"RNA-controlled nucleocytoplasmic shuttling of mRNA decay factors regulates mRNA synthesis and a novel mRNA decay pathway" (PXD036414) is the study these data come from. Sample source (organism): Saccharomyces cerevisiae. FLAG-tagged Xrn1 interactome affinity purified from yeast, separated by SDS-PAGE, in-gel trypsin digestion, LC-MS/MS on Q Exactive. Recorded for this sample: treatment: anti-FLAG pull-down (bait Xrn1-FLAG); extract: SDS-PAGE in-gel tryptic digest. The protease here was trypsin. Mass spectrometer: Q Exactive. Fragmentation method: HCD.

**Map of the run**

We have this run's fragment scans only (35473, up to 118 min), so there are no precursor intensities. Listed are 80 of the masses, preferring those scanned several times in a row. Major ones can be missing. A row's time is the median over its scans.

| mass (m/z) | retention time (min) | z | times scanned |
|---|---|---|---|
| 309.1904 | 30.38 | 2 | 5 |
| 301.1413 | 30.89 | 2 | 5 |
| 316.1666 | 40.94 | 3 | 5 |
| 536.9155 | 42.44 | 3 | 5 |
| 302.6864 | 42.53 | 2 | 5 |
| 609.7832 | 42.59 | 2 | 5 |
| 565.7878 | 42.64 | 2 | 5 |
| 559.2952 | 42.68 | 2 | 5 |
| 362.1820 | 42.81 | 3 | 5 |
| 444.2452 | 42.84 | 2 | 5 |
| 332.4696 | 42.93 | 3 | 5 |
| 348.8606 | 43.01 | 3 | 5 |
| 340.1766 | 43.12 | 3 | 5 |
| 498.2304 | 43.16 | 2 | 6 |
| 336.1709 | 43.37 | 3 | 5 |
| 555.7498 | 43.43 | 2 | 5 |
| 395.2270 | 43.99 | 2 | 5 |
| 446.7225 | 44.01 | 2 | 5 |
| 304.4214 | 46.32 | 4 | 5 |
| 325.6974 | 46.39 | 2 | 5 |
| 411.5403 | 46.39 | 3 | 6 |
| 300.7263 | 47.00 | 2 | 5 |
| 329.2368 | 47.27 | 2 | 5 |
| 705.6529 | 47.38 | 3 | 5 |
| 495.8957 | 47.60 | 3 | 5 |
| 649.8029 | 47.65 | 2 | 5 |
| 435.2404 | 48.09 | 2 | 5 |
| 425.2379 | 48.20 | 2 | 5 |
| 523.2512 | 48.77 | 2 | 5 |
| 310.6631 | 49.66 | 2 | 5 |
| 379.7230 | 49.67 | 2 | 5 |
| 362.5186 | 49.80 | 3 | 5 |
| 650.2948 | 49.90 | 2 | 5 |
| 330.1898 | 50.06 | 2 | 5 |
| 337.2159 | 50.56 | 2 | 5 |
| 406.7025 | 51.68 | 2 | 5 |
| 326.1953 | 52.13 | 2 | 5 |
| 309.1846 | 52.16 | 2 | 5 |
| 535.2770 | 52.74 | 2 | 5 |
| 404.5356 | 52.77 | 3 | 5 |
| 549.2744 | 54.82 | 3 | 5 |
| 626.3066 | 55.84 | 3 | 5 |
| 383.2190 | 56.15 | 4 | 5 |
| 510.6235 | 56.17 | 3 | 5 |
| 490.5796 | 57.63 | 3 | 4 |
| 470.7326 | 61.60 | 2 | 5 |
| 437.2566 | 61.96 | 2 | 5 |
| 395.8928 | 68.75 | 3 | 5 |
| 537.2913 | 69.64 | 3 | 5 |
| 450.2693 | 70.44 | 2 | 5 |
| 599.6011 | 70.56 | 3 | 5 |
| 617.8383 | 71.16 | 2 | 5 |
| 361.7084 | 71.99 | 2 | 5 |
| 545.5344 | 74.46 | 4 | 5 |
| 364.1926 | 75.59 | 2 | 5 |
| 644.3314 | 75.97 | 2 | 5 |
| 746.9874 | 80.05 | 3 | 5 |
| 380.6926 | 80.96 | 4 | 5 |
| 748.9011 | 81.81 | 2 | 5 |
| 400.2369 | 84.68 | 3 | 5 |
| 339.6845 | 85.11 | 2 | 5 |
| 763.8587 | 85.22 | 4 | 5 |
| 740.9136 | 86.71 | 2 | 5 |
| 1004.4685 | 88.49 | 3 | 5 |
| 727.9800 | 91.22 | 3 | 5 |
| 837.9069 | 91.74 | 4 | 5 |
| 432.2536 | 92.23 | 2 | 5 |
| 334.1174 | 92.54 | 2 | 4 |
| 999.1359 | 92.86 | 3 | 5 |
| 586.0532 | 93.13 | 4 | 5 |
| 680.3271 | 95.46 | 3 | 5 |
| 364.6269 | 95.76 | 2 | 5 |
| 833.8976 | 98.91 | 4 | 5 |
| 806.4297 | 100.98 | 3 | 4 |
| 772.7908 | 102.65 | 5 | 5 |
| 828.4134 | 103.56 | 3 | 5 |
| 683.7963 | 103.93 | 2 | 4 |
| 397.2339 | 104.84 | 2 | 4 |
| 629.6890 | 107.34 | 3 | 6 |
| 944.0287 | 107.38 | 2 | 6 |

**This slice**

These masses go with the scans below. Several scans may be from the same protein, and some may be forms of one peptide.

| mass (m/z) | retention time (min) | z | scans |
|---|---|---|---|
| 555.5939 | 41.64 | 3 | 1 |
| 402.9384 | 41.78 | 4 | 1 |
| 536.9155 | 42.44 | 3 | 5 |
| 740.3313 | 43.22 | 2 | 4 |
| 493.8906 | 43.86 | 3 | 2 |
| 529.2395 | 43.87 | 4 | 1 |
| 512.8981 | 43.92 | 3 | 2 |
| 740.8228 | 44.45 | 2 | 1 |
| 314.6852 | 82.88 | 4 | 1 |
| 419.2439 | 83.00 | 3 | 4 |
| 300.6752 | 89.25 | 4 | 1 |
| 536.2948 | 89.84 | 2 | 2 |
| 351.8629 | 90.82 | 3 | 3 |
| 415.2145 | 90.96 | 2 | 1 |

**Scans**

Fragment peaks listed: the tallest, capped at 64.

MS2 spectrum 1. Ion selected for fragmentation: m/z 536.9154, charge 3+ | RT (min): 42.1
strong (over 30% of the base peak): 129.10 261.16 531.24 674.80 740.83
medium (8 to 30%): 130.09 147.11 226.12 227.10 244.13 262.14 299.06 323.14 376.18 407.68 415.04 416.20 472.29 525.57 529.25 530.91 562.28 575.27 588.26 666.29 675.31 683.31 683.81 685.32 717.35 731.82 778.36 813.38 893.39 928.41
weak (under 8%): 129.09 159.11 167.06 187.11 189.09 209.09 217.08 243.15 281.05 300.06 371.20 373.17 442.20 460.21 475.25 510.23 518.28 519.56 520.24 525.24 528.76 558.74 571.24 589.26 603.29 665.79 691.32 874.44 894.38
Peak annotations: 129.10 = y1-H2O, 130.09 = y1-NH3, 147.11 = y1, 159.11 = int SV-CO, 187.11 = int SV, 189.09 = int DT-CO, 217.08 = int DT, 226.12 = b2-H2O, 227.10 = b2-NH3, 243.15 = y2-H2O, 244.13 = b2, 261.16 = y2, 373.17 = int EKN[Deamidated], 376.18 = y3, 407.68 = b7-NH3++, 416.20 = b7++, 442.20 = b4-NH3, 460.21 = int EKN[Deamidated]S, 475.25 = y4, 530.91 = p-H2O+++, 531.24 = p-NH3+++, 558.74 = b10-H2O++, 562.28 = y5, 571.24 = b5-NH3, 588.26 = b5, 665.79 = b12-H2O++, 666.29 = b12-NH3++, 674.80 = b12++, 683.31 = y12++, 683.81 = y12++ M+1, 691.32 = y6, 731.82 = b13++, 740.83 = y13++, 778.36 = y7, 813.38 = b7-H2O, 893.39 = y8
Best hit: KDTNEKN[Deamidated]SESVDNK, probability 0.85 / KDTN[Deamidated]EKNSESVDNK, probability 0.15

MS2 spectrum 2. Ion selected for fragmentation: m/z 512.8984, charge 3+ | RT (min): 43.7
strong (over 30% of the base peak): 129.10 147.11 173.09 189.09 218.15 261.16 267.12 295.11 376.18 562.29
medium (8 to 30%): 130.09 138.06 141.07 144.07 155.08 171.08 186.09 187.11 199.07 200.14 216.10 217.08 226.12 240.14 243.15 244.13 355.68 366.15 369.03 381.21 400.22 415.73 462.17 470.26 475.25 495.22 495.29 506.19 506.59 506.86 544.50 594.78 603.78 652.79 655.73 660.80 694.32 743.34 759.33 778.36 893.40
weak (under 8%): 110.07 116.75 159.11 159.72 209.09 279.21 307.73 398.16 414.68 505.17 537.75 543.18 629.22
Against scan 1, the neutral mass is about 72.05 Da lighter. The peaks in common include that scan's y1, y2, y3, y4, y5 and y7.
Peak annotations: 129.10 = y1-H2O, 130.09 = y1-NH3, 147.11 = y1, 189.09 = a2, 199.07 = b2-H2O, 217.08 = b2, 243.15 = y2-H2O, 244.13 = y2-NH3, 261.16 = y2, 376.18 = y3, 414.68 = b7-H2O++, 475.25 = y4, 562.29 = y5, 594.78 = y10-H2O++, 603.78 = y10++, 660.80 = y11++, 759.33 = b6, 778.36 = y7
Best hit: DTNEK[Carbamidomethyl]NSESVDNK, probability 0.55 / DTNE[Carbamidomethyl]KNSESVDNK, probability 0.15

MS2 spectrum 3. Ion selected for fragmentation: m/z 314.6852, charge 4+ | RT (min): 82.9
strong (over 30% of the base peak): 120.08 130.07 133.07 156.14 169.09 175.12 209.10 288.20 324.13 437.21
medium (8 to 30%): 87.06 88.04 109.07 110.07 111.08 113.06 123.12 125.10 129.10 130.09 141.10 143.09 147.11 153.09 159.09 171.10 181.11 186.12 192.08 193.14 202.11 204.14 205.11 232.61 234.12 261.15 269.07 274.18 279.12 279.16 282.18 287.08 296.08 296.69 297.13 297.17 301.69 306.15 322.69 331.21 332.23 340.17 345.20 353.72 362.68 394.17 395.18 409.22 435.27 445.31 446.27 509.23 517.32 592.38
Peak annotations: 87.06 = imm N, 88.04 = imm D, 110.07 = imm H, 120.08 = imm F, 129.10 = y1-H2O, 130.09 = y1-NH3, 147.11 = y1, 181.11 = a2, 209.10 = b2, 296.69 = y4++, 324.13 = b3, 332.23 = y2, 345.20 = y5-NH3++, 353.72 = y5++, 409.22 = a4, 437.21 = b4, 445.31 = y3, 592.38 = y4
Best hit: AHDLLNFIK[Carbamidomethyl]K, probability 0.75

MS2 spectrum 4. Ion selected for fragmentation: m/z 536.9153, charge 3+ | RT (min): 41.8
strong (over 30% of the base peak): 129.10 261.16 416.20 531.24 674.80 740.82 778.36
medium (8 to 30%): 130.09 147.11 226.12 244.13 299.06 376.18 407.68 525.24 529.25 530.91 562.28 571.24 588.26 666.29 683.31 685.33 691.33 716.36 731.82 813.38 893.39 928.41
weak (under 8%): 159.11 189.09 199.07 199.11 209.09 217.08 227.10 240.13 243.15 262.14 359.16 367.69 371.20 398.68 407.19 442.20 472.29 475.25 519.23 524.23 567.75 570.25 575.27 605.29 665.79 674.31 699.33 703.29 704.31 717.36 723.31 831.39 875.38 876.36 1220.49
Same precursor as scan 1 and at about the same time. Shared peaks include that scan's y3, y4, y5, y6, y7, y8, y12++ and y13++.
Peak annotations: 129.10 = y1-H2O, 130.09 = y1-NH3, 147.11 = y1, 189.09 = int DT-CO, 199.07 = int DT-H2O, 217.08 = int DT, 226.12 = b2-H2O, 227.10 = b2-NH3, 243.15 = y2-H2O, 244.13 = b2, 261.16 = y2, 359.16 = y3-NH3, 376.18 = y3, 407.19 = b7-H2O++, 407.68 = b7-NH3++, 416.20 = b7++, 442.20 = b4-NH3, 475.25 = y4, 524.23 = b9++, 530.91 = p-H2O+++, 531.24 = p-NH3+++, 562.28 = y5, 567.75 = b10++, 570.25 = b5-H2O, 571.24 = b5-NH3, 588.26 = b5, 665.79 = b12-H2O++, 666.29 = b12-NH3++, 674.80 = b12++, 683.31 = y12++, 691.33 = y6, 699.33 = b6-NH3, 716.36 = b6, 723.31 = b13-NH3++, 731.82 = b13++, 740.82 = y13++, 778.36 = y7, 813.38 = b7-H2O, 831.39 = b7, 875.38 = y8-H2O, 876.36 = y8-NH3, 893.39 = y8
Best hit: KDTNEKN[Deamidated]SESVDNK, probability 0.99

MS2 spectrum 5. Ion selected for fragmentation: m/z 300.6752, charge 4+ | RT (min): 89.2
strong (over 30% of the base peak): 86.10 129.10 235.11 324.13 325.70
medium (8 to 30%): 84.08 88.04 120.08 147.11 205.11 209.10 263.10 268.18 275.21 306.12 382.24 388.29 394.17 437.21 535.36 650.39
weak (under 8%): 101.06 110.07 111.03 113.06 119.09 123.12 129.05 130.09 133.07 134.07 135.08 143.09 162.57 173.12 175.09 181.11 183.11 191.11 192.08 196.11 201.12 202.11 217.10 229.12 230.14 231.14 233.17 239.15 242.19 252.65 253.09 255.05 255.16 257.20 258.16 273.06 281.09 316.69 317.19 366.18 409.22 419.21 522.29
Peak annotations: 84.08 = imm K-NH3, 86.10 = imm L/I, 88.04 = imm D, 110.07 = imm H, 120.08 = imm F, 129.10 = y1-H2O, 130.09 = y1-NH3, 147.11 = y1, 162.57 = b3++, 181.11 = a2, 201.12 = int DL-CO, 209.10 = b2, 229.12 = int DL, 235.11 = int N[Deamidated]F-CO, 242.19 = int IK, 253.09 = int HD, 255.16 = y6+++, 257.20 = y2-H2O, 263.10 = int N[Deamidated]F, 268.18 = y4++, 275.21 = y2, 306.12 = b3-H2O, 317.19 = y5-NH3++, 324.13 = b3, 325.70 = y5++, 366.18 = int HDL, 382.24 = y6++, 388.29 = y3, 409.22 = a4, 419.21 = b4-H2O, 437.21 = b4, 535.36 = y4, 650.39 = y5
Best hit: AHDLLN[Deamidated]FIKK, probability 0.99

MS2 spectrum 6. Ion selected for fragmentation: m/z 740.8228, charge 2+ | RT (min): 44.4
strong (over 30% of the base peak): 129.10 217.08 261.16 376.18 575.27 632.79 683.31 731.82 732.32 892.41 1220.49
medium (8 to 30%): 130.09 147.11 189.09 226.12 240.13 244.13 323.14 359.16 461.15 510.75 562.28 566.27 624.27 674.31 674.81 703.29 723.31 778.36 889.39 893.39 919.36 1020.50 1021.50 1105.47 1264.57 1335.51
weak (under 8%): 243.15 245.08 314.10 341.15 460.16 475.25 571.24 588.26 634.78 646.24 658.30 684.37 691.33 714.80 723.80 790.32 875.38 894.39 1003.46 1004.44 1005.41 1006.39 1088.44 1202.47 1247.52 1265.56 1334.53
Relative to scan 4, the neutral mass is about 128.09 Da lighter. Recurring here: that scan's y1, y2, y3, y4, y5, y6, y7 and y12++. Shifted by that mass: that scan's b7 to 703.29 (b6 here).
Peak annotations: 129.10 = y1-H2O, 130.09 = y1-NH3, 147.11 = y1, 189.09 = a2, 217.08 = b2, 243.15 = y2-H2O, 244.13 = y2-NH3, 245.08 = int N[Deamidated]E, 261.16 = y2, 314.10 = b3-H2O, 359.16 = y3-NH3, 376.18 = y3, 461.15 = b4, 475.25 = y4, 510.75 = y9++, 562.28 = y5, 566.27 = y10-H2O++, 571.24 = b5-H2O, 575.27 = y10++, 624.27 = y11-NH3++, 632.79 = y11++, 683.31 = y12++, 691.33 = y6, 703.29 = b6, 731.82 = p-H2O++, 732.32 = p-NH3++, 778.36 = y7, 790.32 = b7, 875.38 = y8-NH3, 892.41 = y8, 919.36 = b8, 1003.46 = y9-NH3, 1006.39 = b9, 1020.50 = y9, 1021.50 = y9 M+1, 1088.44 = b10-NH3, 1105.47 = b10, 1202.47 = b11-H2O, 1220.49 = b11, 1264.57 = y11, 1334.53 = b12
Best hit: DTN[Deamidated]EKNSESVDNK, probability 0.99

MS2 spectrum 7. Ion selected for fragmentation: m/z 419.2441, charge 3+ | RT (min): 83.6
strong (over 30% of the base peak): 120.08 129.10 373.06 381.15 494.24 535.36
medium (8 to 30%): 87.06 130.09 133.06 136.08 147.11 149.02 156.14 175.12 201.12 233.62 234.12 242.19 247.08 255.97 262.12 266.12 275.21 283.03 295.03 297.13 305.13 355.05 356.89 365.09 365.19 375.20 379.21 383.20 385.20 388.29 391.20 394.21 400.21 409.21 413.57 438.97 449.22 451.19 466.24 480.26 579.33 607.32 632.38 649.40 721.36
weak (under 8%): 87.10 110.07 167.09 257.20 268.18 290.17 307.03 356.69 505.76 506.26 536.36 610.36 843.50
Relative to scan 5, the neutral mass is about 56.04 Da heavier. Recurring here: scan 5's y1, y2, y3, y4 and y4++.
Peak annotations: 87.06 = imm N, 110.07 = imm H, 120.08 = imm F, 129.10 = y1-H2O, 130.09 = y1-NH3, 147.11 = y1, 234.12 = int NF-CO, 242.19 = int IK, 257.20 = y2-H2O, 262.12 = int NF, 266.12 = b2, 268.18 = y4++, 275.21 = y2, 375.20 = int LNF, 381.15 = b3, 388.29 = y3, 413.57 = p-NH3+++, 466.24 = a4, 494.24 = b4, 535.36 = y4, 579.33 = a5, 607.32 = b5, 632.38 = y5-NH3, 649.40 = y5, 721.36 = b6
Best hit: [Carbamidomethyl]-AHDLLNFIKK, probability 0.55 / AH[Carbamidomethyl]DLLNFIKK, probability 0.15

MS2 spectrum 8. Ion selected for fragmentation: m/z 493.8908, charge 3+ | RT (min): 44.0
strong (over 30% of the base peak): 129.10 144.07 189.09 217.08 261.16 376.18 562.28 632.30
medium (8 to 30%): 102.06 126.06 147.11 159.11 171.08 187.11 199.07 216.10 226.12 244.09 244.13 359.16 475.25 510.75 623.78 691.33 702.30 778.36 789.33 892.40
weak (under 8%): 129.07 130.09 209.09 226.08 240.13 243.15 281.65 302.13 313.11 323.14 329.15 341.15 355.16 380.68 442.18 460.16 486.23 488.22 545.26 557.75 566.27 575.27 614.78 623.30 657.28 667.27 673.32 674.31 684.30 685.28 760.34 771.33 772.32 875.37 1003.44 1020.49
Compared with scan 6, this peptide measures about 0.98 Da lighter. Shared peaks include that scan's y4, y5, y6, y7, y8, y9, y9++ and y10++. Moved by the same mass, divided by the ion's charge: that scan's b4 to 460.16, b6 to 702.30, b7 to 789.33, y11++ to 632.30.
Peak annotations: 102.06 = imm E, 129.10 = y1-H2O, 130.09 = y1-NH3, 147.11 = y1, 159.11 = int SV-CO, 187.11 = int SV, 189.09 = a2, 199.07 = b2-H2O, 216.10 = int TN, 217.08 = b2, 226.08 = int NE-H2O, 243.15 = y2-H2O, 244.09 = int NE, 244.13 = y2-NH3, 261.16 = y2, 281.65 = y5++, 302.13 = int SVD, 313.11 = b3-H2O, 329.15 = int VDN, 359.16 = y3-NH3, 376.18 = y3, 380.68 = y7-H2O++, 460.16 = b4, 475.25 = y4, 486.23 = int NEKN, 488.22 = p-NH3+++, 510.75 = y9++, 545.26 = y5-NH3, 562.28 = y5, 566.27 = y10-H2O++, 575.27 = y10++, 623.30 = y11-H2O++, 623.78 = y11-NH3++, 632.30 = y11++, 667.27 = b12++, 673.32 = y6-H2O, 674.31 = a6, 684.30 = b6-H2O, 685.28 = b6-NH3, 691.33 = y6, 702.30 = b6, 760.34 = y7-H2O, 771.33 = b7-H2O, 772.32 = b7-NH3, 778.36 = y7, 789.33 = b7, 875.37 = y8-NH3, 892.40 = y8, 1020.49 = y9
Best hit: DTNEKNSESVDNK, probability 0.99

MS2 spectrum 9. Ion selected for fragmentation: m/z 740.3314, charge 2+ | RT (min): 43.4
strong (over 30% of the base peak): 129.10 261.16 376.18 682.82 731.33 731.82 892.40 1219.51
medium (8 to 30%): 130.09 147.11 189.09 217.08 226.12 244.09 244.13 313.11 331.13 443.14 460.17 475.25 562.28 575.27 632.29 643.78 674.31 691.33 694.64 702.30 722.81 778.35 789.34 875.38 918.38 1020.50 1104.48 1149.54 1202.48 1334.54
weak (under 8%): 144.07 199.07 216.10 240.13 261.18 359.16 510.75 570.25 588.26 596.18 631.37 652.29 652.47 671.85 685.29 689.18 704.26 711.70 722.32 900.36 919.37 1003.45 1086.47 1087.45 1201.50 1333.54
The same neutral mass as scan 8, in a different charge state. The peaks in common include that scan's y5, y6, y7, y8, y9, y9++, y10++ and y11++.
Peak annotations: 129.10 = y1-H2O, 130.09 = y1-NH3, 147.11 = y1, 189.09 = a2, 199.07 = b2-H2O, 216.10 = int TN, 217.08 = b2, 244.09 = int NE, 244.13 = y2-NH3, 261.16 = y2, 313.11 = b3-H2O, 331.13 = b3, 359.16 = y3-NH3, 376.18 = y3, 443.14 = b4-NH3, 460.17 = b4, 475.25 = y4, 510.75 = y9++, 562.28 = y5, 570.25 = b5-H2O, 575.27 = y10++, 588.26 = b5, 632.29 = y11++, 674.31 = a6, 682.82 = y12++, 685.29 = b6-NH3, 691.33 = y6, 702.30 = b6, 731.33 = p-H2O++, 731.82 = p-NH3++, 778.35 = y7, 789.34 = b7, 875.38 = y8-NH3, 892.40 = y8, 900.36 = b8-H2O, 918.38 = b8, 1020.50 = y9, 1086.47 = b10-H2O, 1087.45 = b10-NH3, 1104.48 = b10, 1149.54 = y10, 1201.50 = b11-H2O, 1202.48 = b11-NH3, 1219.51 = b11, 1333.54 = b12
Best hit: DTNEKNSESVDNK, probability 0.99

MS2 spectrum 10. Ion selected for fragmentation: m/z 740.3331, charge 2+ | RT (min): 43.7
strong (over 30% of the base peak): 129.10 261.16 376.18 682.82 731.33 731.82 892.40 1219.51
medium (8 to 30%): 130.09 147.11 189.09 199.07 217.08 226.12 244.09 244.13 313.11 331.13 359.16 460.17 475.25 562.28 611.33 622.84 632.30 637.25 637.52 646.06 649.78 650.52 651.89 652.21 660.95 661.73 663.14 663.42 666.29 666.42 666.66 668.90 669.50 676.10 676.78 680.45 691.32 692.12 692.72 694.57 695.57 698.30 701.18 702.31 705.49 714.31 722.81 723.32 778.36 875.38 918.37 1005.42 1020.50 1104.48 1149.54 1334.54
Same neutral mass as scan 8, at another charge and at about the same time. The peaks in common include scan 8's y2, y3, y4, y5, y7, y8, y9 and y11++.
Peak annotations: 129.10 = y1-H2O, 130.09 = y1-NH3, 147.11 = y1, 189.09 = a2, 199.07 = b2-H2O, 217.08 = b2, 244.09 = int NE, 244.13 = y2-NH3, 261.16 = y2, 313.11 = b3-H2O, 331.13 = b3, 359.16 = y3-NH3, 376.18 = y3, 460.17 = b4, 475.25 = y4, 562.28 = y5, 632.30 = y11++, 682.82 = y12++, 702.31 = b6, 731.33 = p-H2O++, 731.82 = p-NH3++, 778.36 = y7, 875.38 = y8-NH3, 892.40 = y8, 918.37 = b8, 1005.42 = b9, 1020.50 = y9, 1104.48 = b10, 1149.54 = y10, 1219.51 = b11
Best hit: DTNEKNSESVDNK, probability 0.99

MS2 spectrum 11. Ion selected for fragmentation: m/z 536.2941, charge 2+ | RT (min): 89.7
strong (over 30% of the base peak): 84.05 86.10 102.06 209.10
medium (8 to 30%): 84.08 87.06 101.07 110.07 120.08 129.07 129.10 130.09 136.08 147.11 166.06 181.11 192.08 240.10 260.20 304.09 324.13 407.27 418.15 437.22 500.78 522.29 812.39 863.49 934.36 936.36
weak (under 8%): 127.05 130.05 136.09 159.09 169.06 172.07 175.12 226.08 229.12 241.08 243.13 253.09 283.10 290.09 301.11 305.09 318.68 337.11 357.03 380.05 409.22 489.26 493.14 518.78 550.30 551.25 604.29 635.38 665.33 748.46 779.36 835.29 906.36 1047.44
Against scan 5, the neutral mass is about 128.10 Da lighter. The peaks in common include that scan's b2, b3, b4 and y1. Moved by the same mass: scan 5's y3 to 260.20 (y2 here), y4 to 407.27 (y3 here), y5 to 522.29 (y4 here).
Peak annotations: 84.08 = imm K-NH3, 86.10 = imm L/I, 110.07 = imm H, 120.08 = imm F, 129.10 = y1-H2O, 130.09 = y1-NH3, 147.11 = y1, 181.11 = a2, 209.10 = b2, 229.12 = int DL, 253.09 = int HD, 260.20 = y2, 324.13 = b3, 407.27 = y3, 409.22 = a4, 437.22 = b4, 500.78 = y8++, 522.29 = y4, 550.30 = b5, 635.38 = y5, 665.33 = b6, 748.46 = y6, 812.39 = b7, 863.49 = y7
Best hit: AHDLLN[Deamidated]FIK, probability 0.99

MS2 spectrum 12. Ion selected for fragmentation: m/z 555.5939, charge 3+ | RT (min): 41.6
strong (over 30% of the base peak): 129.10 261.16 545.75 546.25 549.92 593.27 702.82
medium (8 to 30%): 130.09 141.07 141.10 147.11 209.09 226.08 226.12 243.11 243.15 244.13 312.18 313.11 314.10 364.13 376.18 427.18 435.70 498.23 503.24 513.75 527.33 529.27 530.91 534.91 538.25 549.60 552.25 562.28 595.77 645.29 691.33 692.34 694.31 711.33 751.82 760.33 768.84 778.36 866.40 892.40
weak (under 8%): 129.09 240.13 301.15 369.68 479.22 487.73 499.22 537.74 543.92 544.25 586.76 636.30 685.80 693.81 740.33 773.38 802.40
Peak annotations: 129.10 = y1-H2O, 130.09 = y1-NH3, 147.11 = y1, 243.15 = y2-H2O, 244.13 = y2-NH3, 261.16 = y2, 301.15 = b2, 376.18 = y3, 435.70 = b7-NH3++, 479.22 = b8-NH3++, 487.73 = b8++, 498.23 = b4-H2O, 549.60 = p-H2O+++, 549.92 = p-NH3+++, 552.25 = b9++, 562.28 = y5, 586.76 = b10-H2O++, 595.77 = b10++, 636.30 = b11-H2O++, 645.29 = b5, 691.33 = y6, 693.81 = b12-H2O++, 694.31 = b12-NH3++, 702.82 = b12++, 760.33 = y13-NH3++, 768.84 = y13++, 773.38 = b6, 778.36 = y7, 892.40 = y8
Best hit: KD[Carbamidomethyl]TNEKNSESVDNK, probability 0.40 / [Carbamidomethyl]-KDTNEKNSESVDNK, probability 0.15 / KDTNE[Carbamidomethyl]KNSESVDNK, probability 0.05 / K[Carbamidomethyl]DTNEKNSESVDNK, probability 0.05

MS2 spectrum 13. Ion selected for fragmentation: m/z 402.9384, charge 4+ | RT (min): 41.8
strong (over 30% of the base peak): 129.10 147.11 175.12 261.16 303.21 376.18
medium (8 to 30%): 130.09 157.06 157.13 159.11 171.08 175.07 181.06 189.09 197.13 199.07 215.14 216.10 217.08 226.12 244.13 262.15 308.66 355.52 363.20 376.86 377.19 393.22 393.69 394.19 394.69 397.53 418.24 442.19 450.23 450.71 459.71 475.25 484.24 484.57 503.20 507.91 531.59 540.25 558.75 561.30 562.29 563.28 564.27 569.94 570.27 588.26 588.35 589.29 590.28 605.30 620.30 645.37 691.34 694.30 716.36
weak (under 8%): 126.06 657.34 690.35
The same neutral mass as scan 1, in a different charge state and at about the same time. Recurring here: scan 1's b2, b5, y1, y2, y3, y4 and y5.
Peak annotations: 129.10 = y1-H2O, 130.09 = y1-NH3, 147.11 = y1, 226.12 = b2-H2O, 244.13 = b2, 261.16 = y2, 376.18 = y3, 442.19 = b4-NH3, 450.71 = b8-H2O++, 459.71 = b8++, 475.25 = y4, 558.75 = b10-H2O++, 562.29 = y5, 588.26 = b5, 716.36 = b6
Best hit: KDTNEKN[Deamidated]SESVDNK, probability 0.85 / KDTN[Deamidated]EKNSESVDNK, probability 0.05

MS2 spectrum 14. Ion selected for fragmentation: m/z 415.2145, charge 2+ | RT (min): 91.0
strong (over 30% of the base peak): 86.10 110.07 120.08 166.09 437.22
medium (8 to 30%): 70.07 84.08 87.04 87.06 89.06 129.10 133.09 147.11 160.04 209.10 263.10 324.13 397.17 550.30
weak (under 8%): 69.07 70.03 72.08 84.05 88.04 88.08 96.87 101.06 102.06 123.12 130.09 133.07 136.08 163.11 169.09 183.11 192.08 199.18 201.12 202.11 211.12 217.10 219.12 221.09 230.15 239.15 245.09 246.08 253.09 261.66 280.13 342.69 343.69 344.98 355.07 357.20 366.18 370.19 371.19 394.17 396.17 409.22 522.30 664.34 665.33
Compared with scan 11, this peptide measures about 242.16 Da lighter. The peaks in common include that scan's b2, b3, b4 and b5. Shifted by that mass: that scan's y4 to 280.13 (y2 here).
Peak annotations: 86.10 = imm L/I, 87.06 = imm N, 88.04 = imm D, 110.07 = imm H, 120.08 = imm F, 166.09 = y1, 209.10 = b2, 253.09 = int HD, 263.10 = y2-NH3, 280.13 = y2, 324.13 = b3, 366.18 = int HDL, 409.22 = a4, 437.22 = b4, 522.30 = a5, 550.30 = b5, 664.34 = b6
Best hit: AHDLLNF, probability 0.90

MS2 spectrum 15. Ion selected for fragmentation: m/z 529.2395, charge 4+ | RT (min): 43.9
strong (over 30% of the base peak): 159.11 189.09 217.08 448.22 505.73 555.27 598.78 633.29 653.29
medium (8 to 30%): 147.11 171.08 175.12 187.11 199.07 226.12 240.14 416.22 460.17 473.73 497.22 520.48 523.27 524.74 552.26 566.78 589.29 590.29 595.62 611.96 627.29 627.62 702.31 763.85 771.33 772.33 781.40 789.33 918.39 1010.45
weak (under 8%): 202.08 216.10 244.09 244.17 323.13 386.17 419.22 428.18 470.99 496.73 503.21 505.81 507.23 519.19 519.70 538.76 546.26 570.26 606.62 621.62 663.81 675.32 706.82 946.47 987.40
Relative to scan 10, the neutral mass is about 634.28 Da heavier. Recurring here: scan 10's b2, b4, b6, b8 and y1. Moved by the same mass: scan 10's y3 to 1010.45 (y9 here).
Peak annotations: 147.11 = y1, 159.11 = int SV-CO, 187.11 = int SV, 189.09 = a2, 199.07 = b2-H2O, 202.08 = int NS, 216.10 = int TN, 217.08 = b2, 244.09 = int NE, 386.17 = b7-H2O++, 416.22 = y8-CH4SO++, 419.22 = y4, 448.22 = y8++, 460.17 = b4, 473.73 = y9-CH4SO++, 496.73 = y9-H2O++, 497.22 = y9-NH3++, 503.21 = b9++, 505.73 = y9++, 524.74 = p-H2O++++, 546.26 = y10-H2O++, 552.26 = y15+++, 555.27 = y10++, 566.78 = y11-CH4SO++, 570.26 = b5-H2O, 598.78 = y11++, 633.29 = y17+++, 653.29 = y6, 702.31 = b6, 706.82 = y13++, 763.85 = y14++, 771.33 = b7-H2O, 781.40 = y7, 789.33 = b7, 918.39 = b8, 946.47 = y9-CH4SO, 987.40 = b9-H2O, 1010.45 = y9
Best hit: DTNEKNSESVDNKSM[Oxidation]GSQK, probability 0.99

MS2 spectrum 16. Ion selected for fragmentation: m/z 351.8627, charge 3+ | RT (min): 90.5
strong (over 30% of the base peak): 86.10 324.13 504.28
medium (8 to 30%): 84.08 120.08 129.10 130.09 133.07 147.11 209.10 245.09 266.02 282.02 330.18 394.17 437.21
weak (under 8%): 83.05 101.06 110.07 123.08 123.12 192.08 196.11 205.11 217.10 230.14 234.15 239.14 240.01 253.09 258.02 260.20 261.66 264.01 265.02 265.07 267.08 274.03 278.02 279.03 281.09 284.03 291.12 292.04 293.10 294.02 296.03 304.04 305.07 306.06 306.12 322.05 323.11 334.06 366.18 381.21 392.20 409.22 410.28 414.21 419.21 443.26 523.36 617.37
Relative to scan 11, the neutral mass is about 18.01 Da lighter. Recurring here: that scan's b2, b3, b4, y1 and y2. Shifted by that mass: that scan's y4 to 504.28, y5 to 617.37.
Peak annotations: 84.08 = imm K-NH3, 86.10 = imm L/I, 110.07 = imm H, 120.08 = imm F, 129.10 = y1-H2O, 130.09 = y1-NH3, 147.11 = y1, 209.10 = b2, 217.10 = int N[Ammonia-loss]F-CO, 245.09 = int N[Ammonia-loss]F, 253.09 = int HD, 260.20 = y2, 306.12 = b3-H2O, 324.13 = b3, 366.18 = int HDL, 409.22 = a4, 419.21 = b4-H2O, 437.21 = b4, 504.28 = y4, 617.37 = y5
Best hit: AHDLLN[Ammonia-loss]FIK, probability 0.75

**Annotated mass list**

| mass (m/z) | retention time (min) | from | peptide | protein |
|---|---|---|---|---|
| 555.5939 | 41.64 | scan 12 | KD[Carbamidomethyl]TNEKNSESVDNK (only a guess) | XRN1, if the peptide is right |
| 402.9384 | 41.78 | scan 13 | KDTNEKN[Deamidated]SESVDNK (site uncertain) | XRN1 |
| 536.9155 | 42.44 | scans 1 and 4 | KDTNEKN[Deamidated]SESVDNK | XRN1 |
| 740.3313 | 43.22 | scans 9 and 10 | DTNEKNSESVDNK | XRN1 |
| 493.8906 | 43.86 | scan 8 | DTNEKNSESVDNK | XRN1 |
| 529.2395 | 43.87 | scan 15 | DTNEKNSESVDNKSM[Oxidation]GSQK | XRN1 |
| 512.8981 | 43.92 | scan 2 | DTNEK[Carbamidomethyl]NSESVDNK (uncertain) | XRN1, if the peptide is right |
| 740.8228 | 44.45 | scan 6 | DTN[Deamidated]EKNSESVDNK | XRN1 |
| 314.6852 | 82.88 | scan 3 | AHDLLNFIK[Carbamidomethyl]K (uncertain) | XRN1, if the peptide is right |
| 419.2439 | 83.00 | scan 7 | [Carbamidomethyl]-AHDLLNFIKK (uncertain) | XRN1, if the peptide is right |
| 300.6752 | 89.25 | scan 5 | AHDLLN[Deamidated]FIKK | XRN1 |
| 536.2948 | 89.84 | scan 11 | AHDLLN[Deamidated]FIK | XRN1 |
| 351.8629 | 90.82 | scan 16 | AHDLLN[Ammonia-loss]FIK (uncertain) | XRN1, if the peptide is right |
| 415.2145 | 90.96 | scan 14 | AHDLLNF | XRN1 |

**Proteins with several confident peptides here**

- Scans 1, 4, 5, 6, 8, 9, 10, 11, 13, 14 and 15: 6 peptides of 5'-3' exoribonuclease 1 (XRN1, P22147). These scans cover residues 1284-1312 of its 1528 residues. Scans 2, 3, 7, 12 and 16 may belong here too.